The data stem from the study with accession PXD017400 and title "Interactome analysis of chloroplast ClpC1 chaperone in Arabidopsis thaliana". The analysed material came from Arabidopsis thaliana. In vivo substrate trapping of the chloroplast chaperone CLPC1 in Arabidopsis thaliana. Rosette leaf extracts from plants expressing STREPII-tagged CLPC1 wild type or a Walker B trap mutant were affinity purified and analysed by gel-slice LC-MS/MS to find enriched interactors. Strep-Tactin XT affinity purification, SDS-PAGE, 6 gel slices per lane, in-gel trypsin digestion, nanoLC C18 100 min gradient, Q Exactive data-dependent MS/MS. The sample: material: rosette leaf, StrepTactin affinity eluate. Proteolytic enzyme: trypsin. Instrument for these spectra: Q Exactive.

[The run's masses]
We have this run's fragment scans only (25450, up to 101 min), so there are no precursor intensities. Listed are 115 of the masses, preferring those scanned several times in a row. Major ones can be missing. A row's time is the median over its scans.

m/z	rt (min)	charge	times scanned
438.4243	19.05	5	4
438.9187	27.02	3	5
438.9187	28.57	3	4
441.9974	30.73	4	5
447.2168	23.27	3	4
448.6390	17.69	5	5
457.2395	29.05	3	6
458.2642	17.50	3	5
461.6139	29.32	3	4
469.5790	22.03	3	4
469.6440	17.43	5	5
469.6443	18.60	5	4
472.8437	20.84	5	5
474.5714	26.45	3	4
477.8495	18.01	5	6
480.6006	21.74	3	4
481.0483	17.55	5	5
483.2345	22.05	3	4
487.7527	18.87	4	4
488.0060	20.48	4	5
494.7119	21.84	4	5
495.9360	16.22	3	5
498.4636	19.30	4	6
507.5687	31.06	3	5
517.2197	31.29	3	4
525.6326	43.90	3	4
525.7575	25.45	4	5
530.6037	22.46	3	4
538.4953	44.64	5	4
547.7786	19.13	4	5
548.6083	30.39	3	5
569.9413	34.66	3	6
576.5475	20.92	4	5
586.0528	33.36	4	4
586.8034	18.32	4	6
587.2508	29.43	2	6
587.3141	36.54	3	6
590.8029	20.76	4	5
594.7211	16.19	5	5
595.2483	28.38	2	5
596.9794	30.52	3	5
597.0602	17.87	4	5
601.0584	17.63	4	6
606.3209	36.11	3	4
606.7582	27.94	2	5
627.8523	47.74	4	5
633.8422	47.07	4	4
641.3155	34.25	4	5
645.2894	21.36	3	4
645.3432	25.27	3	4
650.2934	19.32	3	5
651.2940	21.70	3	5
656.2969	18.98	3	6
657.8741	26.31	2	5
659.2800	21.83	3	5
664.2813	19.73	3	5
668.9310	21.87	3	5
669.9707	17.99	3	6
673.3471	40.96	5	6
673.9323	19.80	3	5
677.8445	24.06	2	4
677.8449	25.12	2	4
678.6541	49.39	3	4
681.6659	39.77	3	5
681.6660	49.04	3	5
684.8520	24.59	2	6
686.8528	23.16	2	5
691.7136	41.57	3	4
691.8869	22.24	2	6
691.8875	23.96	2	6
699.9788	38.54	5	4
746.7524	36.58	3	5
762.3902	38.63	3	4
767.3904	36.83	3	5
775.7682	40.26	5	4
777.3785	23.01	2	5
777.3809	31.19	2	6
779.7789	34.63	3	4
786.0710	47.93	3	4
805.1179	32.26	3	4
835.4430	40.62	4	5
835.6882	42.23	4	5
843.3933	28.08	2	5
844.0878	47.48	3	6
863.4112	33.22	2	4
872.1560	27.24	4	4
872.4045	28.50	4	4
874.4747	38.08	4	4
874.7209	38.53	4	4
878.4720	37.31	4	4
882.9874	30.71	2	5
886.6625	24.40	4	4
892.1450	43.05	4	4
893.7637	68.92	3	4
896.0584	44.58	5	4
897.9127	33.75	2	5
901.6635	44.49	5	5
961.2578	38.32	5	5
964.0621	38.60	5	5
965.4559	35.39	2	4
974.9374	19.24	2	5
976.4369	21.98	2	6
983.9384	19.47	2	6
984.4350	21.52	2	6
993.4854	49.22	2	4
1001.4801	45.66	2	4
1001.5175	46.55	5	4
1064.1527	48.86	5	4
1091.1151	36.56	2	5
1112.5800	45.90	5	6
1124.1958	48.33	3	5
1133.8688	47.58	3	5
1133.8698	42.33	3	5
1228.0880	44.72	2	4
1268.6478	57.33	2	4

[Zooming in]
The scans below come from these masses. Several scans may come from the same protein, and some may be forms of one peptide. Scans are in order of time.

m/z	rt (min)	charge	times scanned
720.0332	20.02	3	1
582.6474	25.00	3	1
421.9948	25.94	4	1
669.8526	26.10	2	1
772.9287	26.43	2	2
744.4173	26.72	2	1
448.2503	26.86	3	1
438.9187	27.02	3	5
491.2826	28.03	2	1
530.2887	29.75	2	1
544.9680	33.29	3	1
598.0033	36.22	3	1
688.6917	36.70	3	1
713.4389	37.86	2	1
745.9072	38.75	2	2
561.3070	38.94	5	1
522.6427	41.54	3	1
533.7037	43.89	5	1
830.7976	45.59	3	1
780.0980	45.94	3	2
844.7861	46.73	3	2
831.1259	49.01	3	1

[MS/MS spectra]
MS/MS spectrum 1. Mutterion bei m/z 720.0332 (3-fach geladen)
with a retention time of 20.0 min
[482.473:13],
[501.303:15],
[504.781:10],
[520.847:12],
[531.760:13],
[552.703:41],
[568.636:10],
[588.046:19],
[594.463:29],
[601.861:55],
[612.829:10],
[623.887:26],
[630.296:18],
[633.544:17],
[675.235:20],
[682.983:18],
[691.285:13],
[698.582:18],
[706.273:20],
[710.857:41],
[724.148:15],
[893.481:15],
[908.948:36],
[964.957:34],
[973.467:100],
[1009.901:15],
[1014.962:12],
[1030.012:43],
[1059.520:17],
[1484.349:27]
Putative peptide: VIEADSNIEKNDSLEPEKK
Match probability: 90%
Ion assignments:
y4	501.303
y9	1059.520
y16 2+	908.948
y17 2+	973.467
y18 2+	1030.012
y17-NH3 2+	964.957

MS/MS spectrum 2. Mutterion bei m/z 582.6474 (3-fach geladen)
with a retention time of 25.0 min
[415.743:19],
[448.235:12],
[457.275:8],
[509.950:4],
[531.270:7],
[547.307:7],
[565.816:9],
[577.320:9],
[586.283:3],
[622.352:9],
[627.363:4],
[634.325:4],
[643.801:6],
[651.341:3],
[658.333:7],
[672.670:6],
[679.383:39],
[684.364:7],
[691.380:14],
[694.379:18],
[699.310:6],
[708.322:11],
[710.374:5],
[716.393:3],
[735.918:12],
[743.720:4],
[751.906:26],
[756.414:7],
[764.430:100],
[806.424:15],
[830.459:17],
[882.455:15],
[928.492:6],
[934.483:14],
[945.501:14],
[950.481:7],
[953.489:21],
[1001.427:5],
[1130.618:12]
Putative peptide: SMGINLK[+57.0215]DARVEVEK
Match probability: 75%
Alternatives: something else (confidence 25%)
Ion assignments:
y7	830.459
y7 2+	415.743
y8	945.501
y9	1130.618
y9 2+	565.816
y10 2+	622.352
y11 2+	679.383
y12 2+	735.918
y13 2+	764.430
y8-NH3	928.492

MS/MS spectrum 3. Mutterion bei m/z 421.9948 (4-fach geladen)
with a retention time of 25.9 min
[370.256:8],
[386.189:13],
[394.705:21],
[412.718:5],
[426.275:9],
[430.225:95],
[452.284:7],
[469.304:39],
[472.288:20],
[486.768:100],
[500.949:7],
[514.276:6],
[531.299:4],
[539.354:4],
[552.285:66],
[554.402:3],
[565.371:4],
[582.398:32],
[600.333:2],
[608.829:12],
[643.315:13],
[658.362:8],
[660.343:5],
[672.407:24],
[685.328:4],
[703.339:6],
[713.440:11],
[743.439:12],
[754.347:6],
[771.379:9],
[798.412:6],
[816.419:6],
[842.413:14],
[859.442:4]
Putative peptide: AIK[+57.0215]VIMLAQEEARR
Match probability: 50%
Alternatives: [+57.0215]-AIKVIMLAQEEARR (confidence 20%); something else (confidence 30%)
The doubt is over which residue is modified.
Ion assignments for the leading candidate:
y4	531.299
y5	660.343
y6 2+	394.705
y7	859.442
y7 2+	430.225
y8 2+	486.768
y9 2+	552.285
y10 2+	608.829
y11 2+	658.362
y12 3+	500.949
b5	582.398
b6	713.440
y4-NH3	514.276
y5-NH3	643.315
y6-NH3	771.379
y6-NH3 2+	386.189
y7-NH3	842.413
b4-NH3	452.284
b5-NH3	565.371
a5	554.402

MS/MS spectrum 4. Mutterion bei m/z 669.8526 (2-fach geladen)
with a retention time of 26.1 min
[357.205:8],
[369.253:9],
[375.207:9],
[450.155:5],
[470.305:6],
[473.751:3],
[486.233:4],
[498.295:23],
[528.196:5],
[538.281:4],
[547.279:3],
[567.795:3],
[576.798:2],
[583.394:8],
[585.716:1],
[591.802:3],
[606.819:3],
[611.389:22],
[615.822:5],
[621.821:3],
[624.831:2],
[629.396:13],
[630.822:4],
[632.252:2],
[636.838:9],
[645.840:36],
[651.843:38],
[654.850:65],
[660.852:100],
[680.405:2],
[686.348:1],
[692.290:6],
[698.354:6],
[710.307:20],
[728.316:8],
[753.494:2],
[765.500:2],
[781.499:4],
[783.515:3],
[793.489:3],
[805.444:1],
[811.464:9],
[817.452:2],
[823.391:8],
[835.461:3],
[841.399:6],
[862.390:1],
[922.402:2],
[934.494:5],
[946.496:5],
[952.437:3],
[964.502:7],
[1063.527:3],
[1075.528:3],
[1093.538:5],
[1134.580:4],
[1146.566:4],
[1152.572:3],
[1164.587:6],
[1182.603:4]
Putative peptide: RVLELSLEEAR plus an aluminium ion in place of three protons (+23.958 Da), site not determined
Match probability: 90%
Ion assignments:
y4	528.196
y6	728.316
y7	841.399
y10	1182.603
y10 2+	591.802
b5	611.389
b8	964.502
b9	1093.538
b9 2+	547.279
b10	1164.587
y6-H2O	710.307
y7-H2O	823.391
y8-H2O	952.437
b6-H2O	680.405
b7-H2O	793.489
b8-H2O	946.496
b8-H2O 2+	473.751
b9-H2O	1075.528
b10-H2O	1146.566
a5	583.394
prec-H2O 2+	660.852

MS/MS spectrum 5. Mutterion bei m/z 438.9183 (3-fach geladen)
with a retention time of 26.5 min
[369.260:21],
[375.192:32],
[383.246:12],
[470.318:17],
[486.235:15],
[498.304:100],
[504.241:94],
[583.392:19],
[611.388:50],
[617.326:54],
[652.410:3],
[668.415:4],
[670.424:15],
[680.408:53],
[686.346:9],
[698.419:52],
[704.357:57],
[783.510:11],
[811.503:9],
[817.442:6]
Against scan 4, the neutral mass is about 23.96 Da lighter. Recurring here: that scan's b5. Shifted by that mass: scan 4's y4 to 504.241, y6 to 704.357, y7 to 817.442.
Putative peptide: RVLELSLEEAR
Match probability: 99%
Ion assignments:
y4	504.241
y5	617.326
y6	704.357
y7	817.442
b3	369.260
b4	498.304
b5	611.388
b6	698.419
b7	811.503
y4-H2O	486.235
y6-H2O	686.346
b6-H2O	680.408
a5	583.392
a6	670.424
a7	783.510

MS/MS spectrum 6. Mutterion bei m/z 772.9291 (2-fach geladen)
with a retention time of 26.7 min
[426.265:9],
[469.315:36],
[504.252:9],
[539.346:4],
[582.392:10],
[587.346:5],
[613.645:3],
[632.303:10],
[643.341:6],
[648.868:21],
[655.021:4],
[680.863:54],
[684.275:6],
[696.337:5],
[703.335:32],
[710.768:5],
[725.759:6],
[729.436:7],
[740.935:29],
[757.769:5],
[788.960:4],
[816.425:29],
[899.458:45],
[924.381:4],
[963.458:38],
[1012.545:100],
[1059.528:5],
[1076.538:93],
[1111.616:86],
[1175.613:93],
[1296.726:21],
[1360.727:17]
Putative peptide: AIK[+57.0215]VIM[+15.9949]LAQEEAR
Match probability: 90%
Ion assignments:
y5	632.303
y6	703.335
y7	816.425
y8	963.458
y9	1076.538
y10	1175.613
y11	1360.727
y11 2+	680.863
b4	469.315
b5	582.392
b6	729.436
y8-CH4SO	899.458
y9-CH4SO	1012.545
y9-NH3	1059.528
y10-CH4SO	1111.616
y11-CH4SO	1296.726
y11-CH4SO 2+	648.868

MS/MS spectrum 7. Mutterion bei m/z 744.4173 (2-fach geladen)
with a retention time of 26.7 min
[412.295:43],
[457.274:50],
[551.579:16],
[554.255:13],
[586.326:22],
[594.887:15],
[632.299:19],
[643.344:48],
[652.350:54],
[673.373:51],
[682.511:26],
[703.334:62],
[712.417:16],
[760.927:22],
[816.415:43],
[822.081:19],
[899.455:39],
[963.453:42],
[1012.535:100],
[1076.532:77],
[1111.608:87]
Compared with scan 6, this peptide measures about 57.02 Da lighter. Recurring here: that scan's y5, y6, y7, y8 and y9. Moved by the same mass, divided by the ion's charge: scan 6's b4 to 412.295, y11 2+ to 652.350.
Putative peptide: AIKVIM[+15.9949]LAQEEAR
Match probability: 99%
Ion assignments:
y5	632.299
y6	703.334
y7	816.415
y8	963.453
y9	1076.532
y11 2+	652.350
b4	412.295
y8-CH4SO	899.455
y9-CH4SO	1012.535
y10-CH4SO	1111.608
y11-H2O 2+	643.344
prec-CH4SO 2+	712.417

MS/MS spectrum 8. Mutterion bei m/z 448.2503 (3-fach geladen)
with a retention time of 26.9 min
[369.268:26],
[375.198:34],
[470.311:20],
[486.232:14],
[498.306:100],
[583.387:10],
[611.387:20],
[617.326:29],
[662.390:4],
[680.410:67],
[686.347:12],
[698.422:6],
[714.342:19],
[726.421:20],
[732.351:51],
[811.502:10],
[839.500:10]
Compared with scan 5, the neutral mass is about 28.00 Da heavier. The peaks in common include that scan's b3, b4, b5 and y5. Shifted by that mass: that scan's b6 to 726.421, b7 to 839.500, y6 to 732.351.
Putative peptide: RVLELS[+27.9949]LEEAR
Match probability: 90%
Ion assignments:
y3	375.198
y5	617.326
y6	732.351
b3	369.268
b4	498.306
b5	611.387
b6	726.421
b7	839.500
y4-H2O	486.232
y6-H2O	714.342
a4	470.311
a6	698.422
a7	811.502

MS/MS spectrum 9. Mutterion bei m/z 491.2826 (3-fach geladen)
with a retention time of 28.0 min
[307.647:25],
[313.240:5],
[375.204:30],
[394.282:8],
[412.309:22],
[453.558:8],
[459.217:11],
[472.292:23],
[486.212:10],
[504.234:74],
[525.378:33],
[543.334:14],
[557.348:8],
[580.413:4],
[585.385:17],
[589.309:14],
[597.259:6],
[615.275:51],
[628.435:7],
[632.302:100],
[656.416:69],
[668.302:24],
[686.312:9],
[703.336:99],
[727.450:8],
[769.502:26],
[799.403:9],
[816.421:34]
Compared with scan 7, this peptide measures about 15.99 Da lighter. Shared peaks include that scan's y5, y6 and y7.
Putative peptide: AIKVIMLAQEEAR
Match probability: 99%
Ion assignments:
y3	375.204
y5	632.302
y6	703.336
y7	816.421
b5	525.378
b6	656.416
b7	769.502
y5-NH3	615.275
y5-H2O 2+	307.647
y6-NH3	686.312
y7-NH3	799.403
b4-H2O	394.282

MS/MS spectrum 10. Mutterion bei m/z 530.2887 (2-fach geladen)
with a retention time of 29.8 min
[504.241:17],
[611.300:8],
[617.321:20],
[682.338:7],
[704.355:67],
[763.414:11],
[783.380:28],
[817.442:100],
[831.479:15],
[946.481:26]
Against scan 5, the neutral mass is about 255.17 Da lighter. Shared peaks include scan 5's y4, y5, y6 and y7.
Putative peptide: LELSLEEAR
Match probability: 99%
Ion assignments:
y4	504.241
y5	617.321
y6	704.355
y7	817.442
y8	946.481

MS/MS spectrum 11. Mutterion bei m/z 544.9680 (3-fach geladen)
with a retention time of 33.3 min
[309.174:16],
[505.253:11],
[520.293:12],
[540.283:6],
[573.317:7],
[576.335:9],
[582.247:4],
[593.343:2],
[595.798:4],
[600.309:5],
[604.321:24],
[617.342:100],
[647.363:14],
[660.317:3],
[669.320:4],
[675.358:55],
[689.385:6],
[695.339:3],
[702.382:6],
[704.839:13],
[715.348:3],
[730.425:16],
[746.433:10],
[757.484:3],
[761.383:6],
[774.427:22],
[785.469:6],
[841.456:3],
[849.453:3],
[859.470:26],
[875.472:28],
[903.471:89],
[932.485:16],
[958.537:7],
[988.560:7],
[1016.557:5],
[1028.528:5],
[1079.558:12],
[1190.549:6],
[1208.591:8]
Putative peptide: RGSGFVAVEIPFTPR
Match probability: 99%
Ion assignments:
y4	520.293
y5	617.342
y5 2+	309.174
y6	730.425
y7	859.470
y8	958.537
b5	505.253
b6	604.321
b7	675.358
b8	774.427
b9	903.471
b10	1016.557
y5-NH3	600.309
y7-H2O	841.456
a7	647.363
a8	746.433
a9	875.472
a10	988.560

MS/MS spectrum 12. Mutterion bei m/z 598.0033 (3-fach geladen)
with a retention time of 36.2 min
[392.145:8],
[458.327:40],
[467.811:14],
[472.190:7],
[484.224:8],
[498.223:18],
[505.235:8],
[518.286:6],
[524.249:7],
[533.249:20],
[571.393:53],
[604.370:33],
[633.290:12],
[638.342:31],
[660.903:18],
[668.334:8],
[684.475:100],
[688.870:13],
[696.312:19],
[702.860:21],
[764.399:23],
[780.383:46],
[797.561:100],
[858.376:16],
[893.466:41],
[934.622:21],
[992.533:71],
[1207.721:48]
Putative peptide: GHNYIGSEHLLLGLLR
Match probability: 90%
Ion assignments:
y5	571.393
y6	684.475
y7	797.561
y8	934.622
y8 2+	467.811
y11	1207.721
y11 2+	604.370
y12 2+	660.903
b4	472.190
b8	858.376
b9 2+	498.223

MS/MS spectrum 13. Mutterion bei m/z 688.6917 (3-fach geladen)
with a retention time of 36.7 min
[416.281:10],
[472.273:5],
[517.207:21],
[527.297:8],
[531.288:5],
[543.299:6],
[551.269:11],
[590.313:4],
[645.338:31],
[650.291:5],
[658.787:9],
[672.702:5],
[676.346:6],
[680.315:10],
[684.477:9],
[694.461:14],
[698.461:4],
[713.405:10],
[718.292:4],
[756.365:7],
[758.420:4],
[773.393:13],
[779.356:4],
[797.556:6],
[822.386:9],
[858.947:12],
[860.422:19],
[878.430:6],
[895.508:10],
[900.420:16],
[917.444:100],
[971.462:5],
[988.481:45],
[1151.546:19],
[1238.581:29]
Putative peptide: IGAIMGLGISYAGSQNDQIR
Match probability: 99%
Ion assignments:
y4	531.288
y5	645.338
y6	773.393
y7	860.422
y8	917.444
y9	988.481
y10	1151.546
y11	1238.581
y12 2+	676.346
b6	543.299
b8	713.405
y6-NH3	756.365
y8-NH3	900.420
y9-NH3	971.462
b10-H2O	895.508

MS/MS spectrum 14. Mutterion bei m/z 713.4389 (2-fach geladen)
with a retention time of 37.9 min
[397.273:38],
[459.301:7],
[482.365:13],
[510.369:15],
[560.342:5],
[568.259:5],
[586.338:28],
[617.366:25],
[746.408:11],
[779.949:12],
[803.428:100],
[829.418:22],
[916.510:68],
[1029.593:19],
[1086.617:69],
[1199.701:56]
Putative peptide: ILLGLIGEGTGIAAK
Match probability: 99%
Ion assignments:
y5	459.301
y6	560.342
y7	617.366
y8	746.408
y9	803.428
y10	916.510
y11	1029.593
y12	1086.617
y13	1199.701
b4	397.273
b5	510.369

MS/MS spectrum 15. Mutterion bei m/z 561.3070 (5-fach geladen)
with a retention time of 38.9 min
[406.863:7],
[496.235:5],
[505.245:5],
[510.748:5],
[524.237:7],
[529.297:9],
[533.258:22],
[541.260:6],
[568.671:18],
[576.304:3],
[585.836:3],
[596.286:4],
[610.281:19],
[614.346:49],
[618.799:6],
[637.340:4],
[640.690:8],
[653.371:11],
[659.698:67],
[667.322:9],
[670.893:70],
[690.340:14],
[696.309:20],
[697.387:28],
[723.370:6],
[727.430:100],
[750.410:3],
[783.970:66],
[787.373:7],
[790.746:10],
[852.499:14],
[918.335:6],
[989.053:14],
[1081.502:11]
Putative peptide: QLGHNYIGSEHLLLGLLREGEGVAAR
Match probability: 90%
Ion assignments:
y10 2+	529.297
y11 2+	585.836
y12 2+	614.346
y13 2+	670.893
y14 2+	727.430
y15 2+	783.970
y16 2+	852.499
y16 3+	568.671
y18 3+	640.690
y19 2+	989.053
y19 3+	659.698
y20 3+	697.387
b11 2+	618.799
b6-NH3	696.309
b10-H2O	1081.502
b10-H2O 2+	541.260
b11-NH3 2+	610.281
b13-NH3 2+	723.370

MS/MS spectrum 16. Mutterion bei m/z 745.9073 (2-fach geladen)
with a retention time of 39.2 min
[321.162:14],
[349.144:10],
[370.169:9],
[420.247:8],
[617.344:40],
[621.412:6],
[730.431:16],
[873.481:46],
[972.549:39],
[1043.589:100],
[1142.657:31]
Putative peptide: GSGFVAVE[+14.0157]IPFTPR
Match probability: 40%
Alternatives: something else (confidence 60%)
Ion assignments:
y5	617.344
y6	730.431
y7	873.481
y8	972.549
y9	1043.589
y10	1142.657
b4	349.144

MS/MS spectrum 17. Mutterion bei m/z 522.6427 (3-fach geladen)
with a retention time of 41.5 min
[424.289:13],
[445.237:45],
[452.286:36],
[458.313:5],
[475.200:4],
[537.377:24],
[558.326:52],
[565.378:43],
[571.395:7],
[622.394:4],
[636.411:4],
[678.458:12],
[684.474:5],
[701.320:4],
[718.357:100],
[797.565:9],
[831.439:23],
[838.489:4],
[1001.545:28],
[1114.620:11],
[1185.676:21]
Putative peptide: AVPLALGLLC[+57.0215]ISNPK
Match probability: 99%
Ion assignments:
y4	445.237
y5	558.326
y6	718.357
y7	831.439
y9	1001.545
y10	1114.620
y11	1185.676
b5	452.286
b6	565.378
b7	622.394
y6-NH3	701.320
a5	424.289
a6	537.377
int. C[+57.0215]ISN	475.200

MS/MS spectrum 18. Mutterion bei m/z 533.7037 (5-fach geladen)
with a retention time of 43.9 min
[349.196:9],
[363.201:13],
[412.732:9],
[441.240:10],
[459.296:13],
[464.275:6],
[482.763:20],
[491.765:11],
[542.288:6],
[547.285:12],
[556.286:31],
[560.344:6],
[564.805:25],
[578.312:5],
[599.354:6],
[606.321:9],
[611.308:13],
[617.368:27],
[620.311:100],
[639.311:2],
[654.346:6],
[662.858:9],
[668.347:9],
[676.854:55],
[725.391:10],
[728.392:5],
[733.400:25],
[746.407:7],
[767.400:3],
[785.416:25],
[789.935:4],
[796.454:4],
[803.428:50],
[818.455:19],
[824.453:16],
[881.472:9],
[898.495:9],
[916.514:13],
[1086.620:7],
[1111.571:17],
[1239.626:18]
Compared with scan 14, the neutral mass is about 1238.62 Da heavier. Shared peaks include that scan's y5, y6, y7, y8, y9, y10 and y12.
Putative peptide: RLGHNFVGTEQILLGLIGEGTGIAAK
Match probability: 99%
Ion assignments:
y5	459.296
y6	560.344
y7	617.368
y8	746.407
y9	803.428
y10	916.514
y12	1086.620
b4	464.275
b5	578.312
b6	725.391
b6 2+	363.201
b7	824.453
b7 2+	412.732
b8	881.472
b8 2+	441.240
b9 2+	491.765
b10	1111.571
b10 2+	556.286
b11	1239.626
b11 2+	620.311
b12 2+	676.854
b13 2+	733.400
b14 2+	789.935
b15 2+	818.455
y7-H2O	599.354
y8-H2O	728.392
y9-H2O	785.416
y10-H2O	898.495
b9-H2O 2+	482.763
b10-H2O 2+	547.285
b11-H2O 2+	611.308
b12-NH3 2+	668.347

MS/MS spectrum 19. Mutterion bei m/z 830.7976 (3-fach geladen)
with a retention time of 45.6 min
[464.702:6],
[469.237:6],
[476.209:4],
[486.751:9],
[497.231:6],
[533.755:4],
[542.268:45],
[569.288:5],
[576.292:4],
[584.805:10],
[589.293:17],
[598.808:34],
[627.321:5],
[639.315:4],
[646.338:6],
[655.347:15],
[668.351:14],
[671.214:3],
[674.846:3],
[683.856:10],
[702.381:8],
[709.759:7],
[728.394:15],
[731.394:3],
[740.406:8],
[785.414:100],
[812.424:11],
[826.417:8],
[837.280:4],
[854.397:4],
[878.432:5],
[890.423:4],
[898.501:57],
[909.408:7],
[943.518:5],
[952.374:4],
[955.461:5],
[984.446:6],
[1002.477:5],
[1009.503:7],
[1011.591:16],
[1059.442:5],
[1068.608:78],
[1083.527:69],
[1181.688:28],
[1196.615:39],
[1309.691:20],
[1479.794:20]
Putative peptide: LGHNFVGTEQILLGLIGE[-18.0106]GTGIAAK
Match probability: 50%
Alternatives: LGHNFVGTEQILLGLIGEGT[-18.0106]GIAAK (confidence 35%); something else (confidence 15%)
The doubt is over which residue is modified.
Ion assignments for the leading candidate:
y8	728.394
y9	785.414
y10	898.501
y11	1011.591
y12	1068.608
y13	1181.688
b5	569.288
b6	668.351
b8	826.417
b9	955.461
b10	1083.527
b10 2+	542.268
b11	1196.615
b11 2+	598.808
b12	1309.691
b12 2+	655.347
b14	1479.794
b14 2+	740.406
b9-H2O 2+	469.237
b10-NH3 2+	533.755
b12-H2O 2+	646.338
b14-H2O 2+	731.394

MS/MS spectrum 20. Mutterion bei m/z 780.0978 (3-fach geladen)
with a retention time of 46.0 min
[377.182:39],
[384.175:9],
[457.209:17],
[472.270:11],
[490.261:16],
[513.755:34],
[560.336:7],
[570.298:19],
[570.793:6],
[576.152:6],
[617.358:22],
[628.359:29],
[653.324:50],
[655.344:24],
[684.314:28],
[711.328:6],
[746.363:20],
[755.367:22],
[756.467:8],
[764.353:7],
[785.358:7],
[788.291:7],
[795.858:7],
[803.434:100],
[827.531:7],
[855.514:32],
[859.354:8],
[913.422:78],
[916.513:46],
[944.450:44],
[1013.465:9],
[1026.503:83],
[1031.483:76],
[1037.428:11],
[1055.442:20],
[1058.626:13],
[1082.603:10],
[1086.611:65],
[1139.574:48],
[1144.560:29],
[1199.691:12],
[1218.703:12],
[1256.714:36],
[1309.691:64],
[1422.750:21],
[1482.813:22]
Compared with scan 18, the neutral mass is about 326.21 Da lighter. Recurring here: that scan's y6, y7, y9, y10 and y12. Shifted by that mass, divided by the ion's charge: scan 18's b10 to 785.358 (b7 here), b11 to 913.422 (b8 here), b11 2+ to 457.209 (b8 2+ here), b12 2+ to 513.755 (b9 2+ here), b13 2+ to 570.298 (b10 2+ here).
Putative peptide: HNFVGTEQILLGLIGEGTGIAAK
Match probability: 90%
Ion assignments:
y6	560.336
y7	617.358
y9	803.434
y10	916.513
y12	1086.611
y13	1199.691
b7	785.358
b8	913.422
b8 2+	457.209
b9	1026.503
b9 2+	513.755
b10	1139.574
b10 2+	570.298
b12	1309.691
b12 2+	655.344
b13	1422.750
b7-H2O 2+	384.175

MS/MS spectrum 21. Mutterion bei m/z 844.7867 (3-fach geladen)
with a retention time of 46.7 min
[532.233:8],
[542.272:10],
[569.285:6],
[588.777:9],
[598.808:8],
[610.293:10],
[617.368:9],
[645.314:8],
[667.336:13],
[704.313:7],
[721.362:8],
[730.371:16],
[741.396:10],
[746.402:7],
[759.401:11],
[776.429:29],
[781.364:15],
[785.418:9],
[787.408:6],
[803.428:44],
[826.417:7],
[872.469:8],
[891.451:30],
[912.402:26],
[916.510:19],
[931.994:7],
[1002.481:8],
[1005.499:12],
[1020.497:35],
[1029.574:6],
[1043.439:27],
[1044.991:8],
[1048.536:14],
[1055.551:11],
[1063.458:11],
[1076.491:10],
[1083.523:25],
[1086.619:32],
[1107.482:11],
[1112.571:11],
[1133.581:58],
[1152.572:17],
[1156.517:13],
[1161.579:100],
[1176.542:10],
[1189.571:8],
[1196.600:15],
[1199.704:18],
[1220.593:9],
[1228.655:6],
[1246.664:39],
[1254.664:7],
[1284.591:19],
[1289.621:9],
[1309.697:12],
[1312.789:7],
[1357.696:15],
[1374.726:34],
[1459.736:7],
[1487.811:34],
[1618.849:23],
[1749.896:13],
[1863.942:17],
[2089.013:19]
Putative peptide: unassigned

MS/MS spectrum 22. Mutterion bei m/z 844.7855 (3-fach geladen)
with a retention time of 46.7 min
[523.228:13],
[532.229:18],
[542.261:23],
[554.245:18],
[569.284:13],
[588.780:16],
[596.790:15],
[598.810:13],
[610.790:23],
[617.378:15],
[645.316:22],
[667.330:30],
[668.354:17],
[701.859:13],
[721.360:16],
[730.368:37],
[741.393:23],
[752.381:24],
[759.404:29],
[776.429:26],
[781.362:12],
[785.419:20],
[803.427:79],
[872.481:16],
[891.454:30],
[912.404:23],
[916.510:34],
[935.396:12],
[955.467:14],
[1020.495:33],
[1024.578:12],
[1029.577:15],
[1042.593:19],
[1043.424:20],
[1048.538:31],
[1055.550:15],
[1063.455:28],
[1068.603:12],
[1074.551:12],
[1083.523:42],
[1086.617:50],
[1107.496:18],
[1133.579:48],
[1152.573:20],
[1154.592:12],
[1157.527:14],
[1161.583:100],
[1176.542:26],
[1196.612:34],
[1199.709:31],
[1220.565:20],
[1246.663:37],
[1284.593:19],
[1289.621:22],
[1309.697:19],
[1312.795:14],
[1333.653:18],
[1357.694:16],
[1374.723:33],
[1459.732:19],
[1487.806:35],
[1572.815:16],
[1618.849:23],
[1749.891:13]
Putative peptide: no reliable match

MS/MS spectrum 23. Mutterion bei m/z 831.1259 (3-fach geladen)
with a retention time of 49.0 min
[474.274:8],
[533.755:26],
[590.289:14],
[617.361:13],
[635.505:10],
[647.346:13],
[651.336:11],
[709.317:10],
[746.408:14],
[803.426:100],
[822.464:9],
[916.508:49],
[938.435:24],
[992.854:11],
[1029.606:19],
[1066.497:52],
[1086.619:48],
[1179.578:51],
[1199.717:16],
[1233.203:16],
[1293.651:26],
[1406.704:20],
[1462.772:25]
Putative peptide: LGHN[-17.0265]FVGTEQILLGLIGEGTGIAAK
Match probability: 35%
Alternatives: something else (confidence 65%)
Ion assignments:
y7	617.361
y8	746.408
y9	803.426
y10	916.508
y11	1029.606
y12	1086.619
y13	1199.717
b6	651.336
b9	938.435
b10	1066.497
b10 2+	533.755
b11	1179.578
b11 2+	590.289
b14	1462.772

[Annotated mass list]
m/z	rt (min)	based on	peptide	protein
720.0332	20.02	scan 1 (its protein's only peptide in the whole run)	VIEADSNIEKNDSLEPEKK	Uncharacterized protein At2g22400 (Q9SJZ4) (rests on one peptide)
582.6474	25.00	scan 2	SMGINLK[+57.0215]DARVEVEK (uncertain)	CLPC1, if the peptide is right
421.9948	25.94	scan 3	AIK[+57.0215]VIMLAQEEARR (only a guess)	CLPC1, if the peptide is right
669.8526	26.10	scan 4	RVLELSLEEAR, carrying an aluminium ion in place of three protons (+23.958 Da) at an undetermined site	CLPC1 (or a close relative)
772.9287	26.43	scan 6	AIK[+57.0215]VIM[+15.9949]LAQEEAR	CLPC1
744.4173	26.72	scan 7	AIKVIM[+15.9949]LAQEEAR	CLPC1
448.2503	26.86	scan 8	RVLELS[+27.9949]LEEAR	CLPC1 (or a close relative)
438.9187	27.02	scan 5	RVLELSLEEAR	CLPC1 (or a close relative)
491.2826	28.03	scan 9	AIKVIMLAQEEAR	CLPC1
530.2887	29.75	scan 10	LELSLEEAR	CLPC1 (or a close relative)
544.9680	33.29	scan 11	RGSGFVAVEIPFTPR	CLPC1 (or a close relative)
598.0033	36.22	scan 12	GHNYIGSEHLLLGLLR	CLPC1 (or a close relative)
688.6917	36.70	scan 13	IGAIMGLGISYAGSQNDQIR	RPN1A
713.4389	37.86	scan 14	ILLGLIGEGTGIAAK	CLPC1 (or a close relative)
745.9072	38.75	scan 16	GSGFVAVE[+14.0157]IPFTPR (only a guess)	CLPC1 (or a close relative), if the peptide is right
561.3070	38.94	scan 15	QLGHNYIGSEHLLLGLLREGEGVAAR	CLPC1 (or a close relative)
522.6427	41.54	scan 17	AVPLALGLLC[+57.0215]ISNPK	RPN1A (or a close relative)
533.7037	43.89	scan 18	RLGHNFVGTEQILLGLIGEGTGIAAK	CLPC1 (or a close relative)
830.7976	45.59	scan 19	LGHNFVGTEQILLGLIGE[-18.0106]GTGIAAK (site uncertain)	CLPC1 (or a close relative)
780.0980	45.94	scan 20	HNFVGTEQILLGLIGEGTGIAAK	CLPC1 (or a close relative)
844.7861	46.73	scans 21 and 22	unlabelled	-
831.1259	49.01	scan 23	LGHN[-17.0265]FVGTEQILLGLIGEGTGIAAK (only a guess)	CLPC1 (or a close relative), if the peptide is right

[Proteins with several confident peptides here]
- Scans 4, 5, 6, 7, 8, 9, 10, 11, 12, 14, 15, 18, 19 and 20: 10 peptides of Chaperone protein ClpC1, chloroplastic (CLPC1, Q9FI56). These scans cover residues 102-140, 162-176 and 179-215 of its 929 residues. 9 of the peptides could also come from a close relative. Scans 2, 3, 16 and 23 may belong here too.
- Scans 13 and 17: 2 peptides of 26S proteasome non-ATPase regulatory subunit 2 homolog A (RPN1A, Q9SIV2). These scans cover residues 484-503 and 671-685 of its 891 residues. 1 of the peptides could also come from a close relative.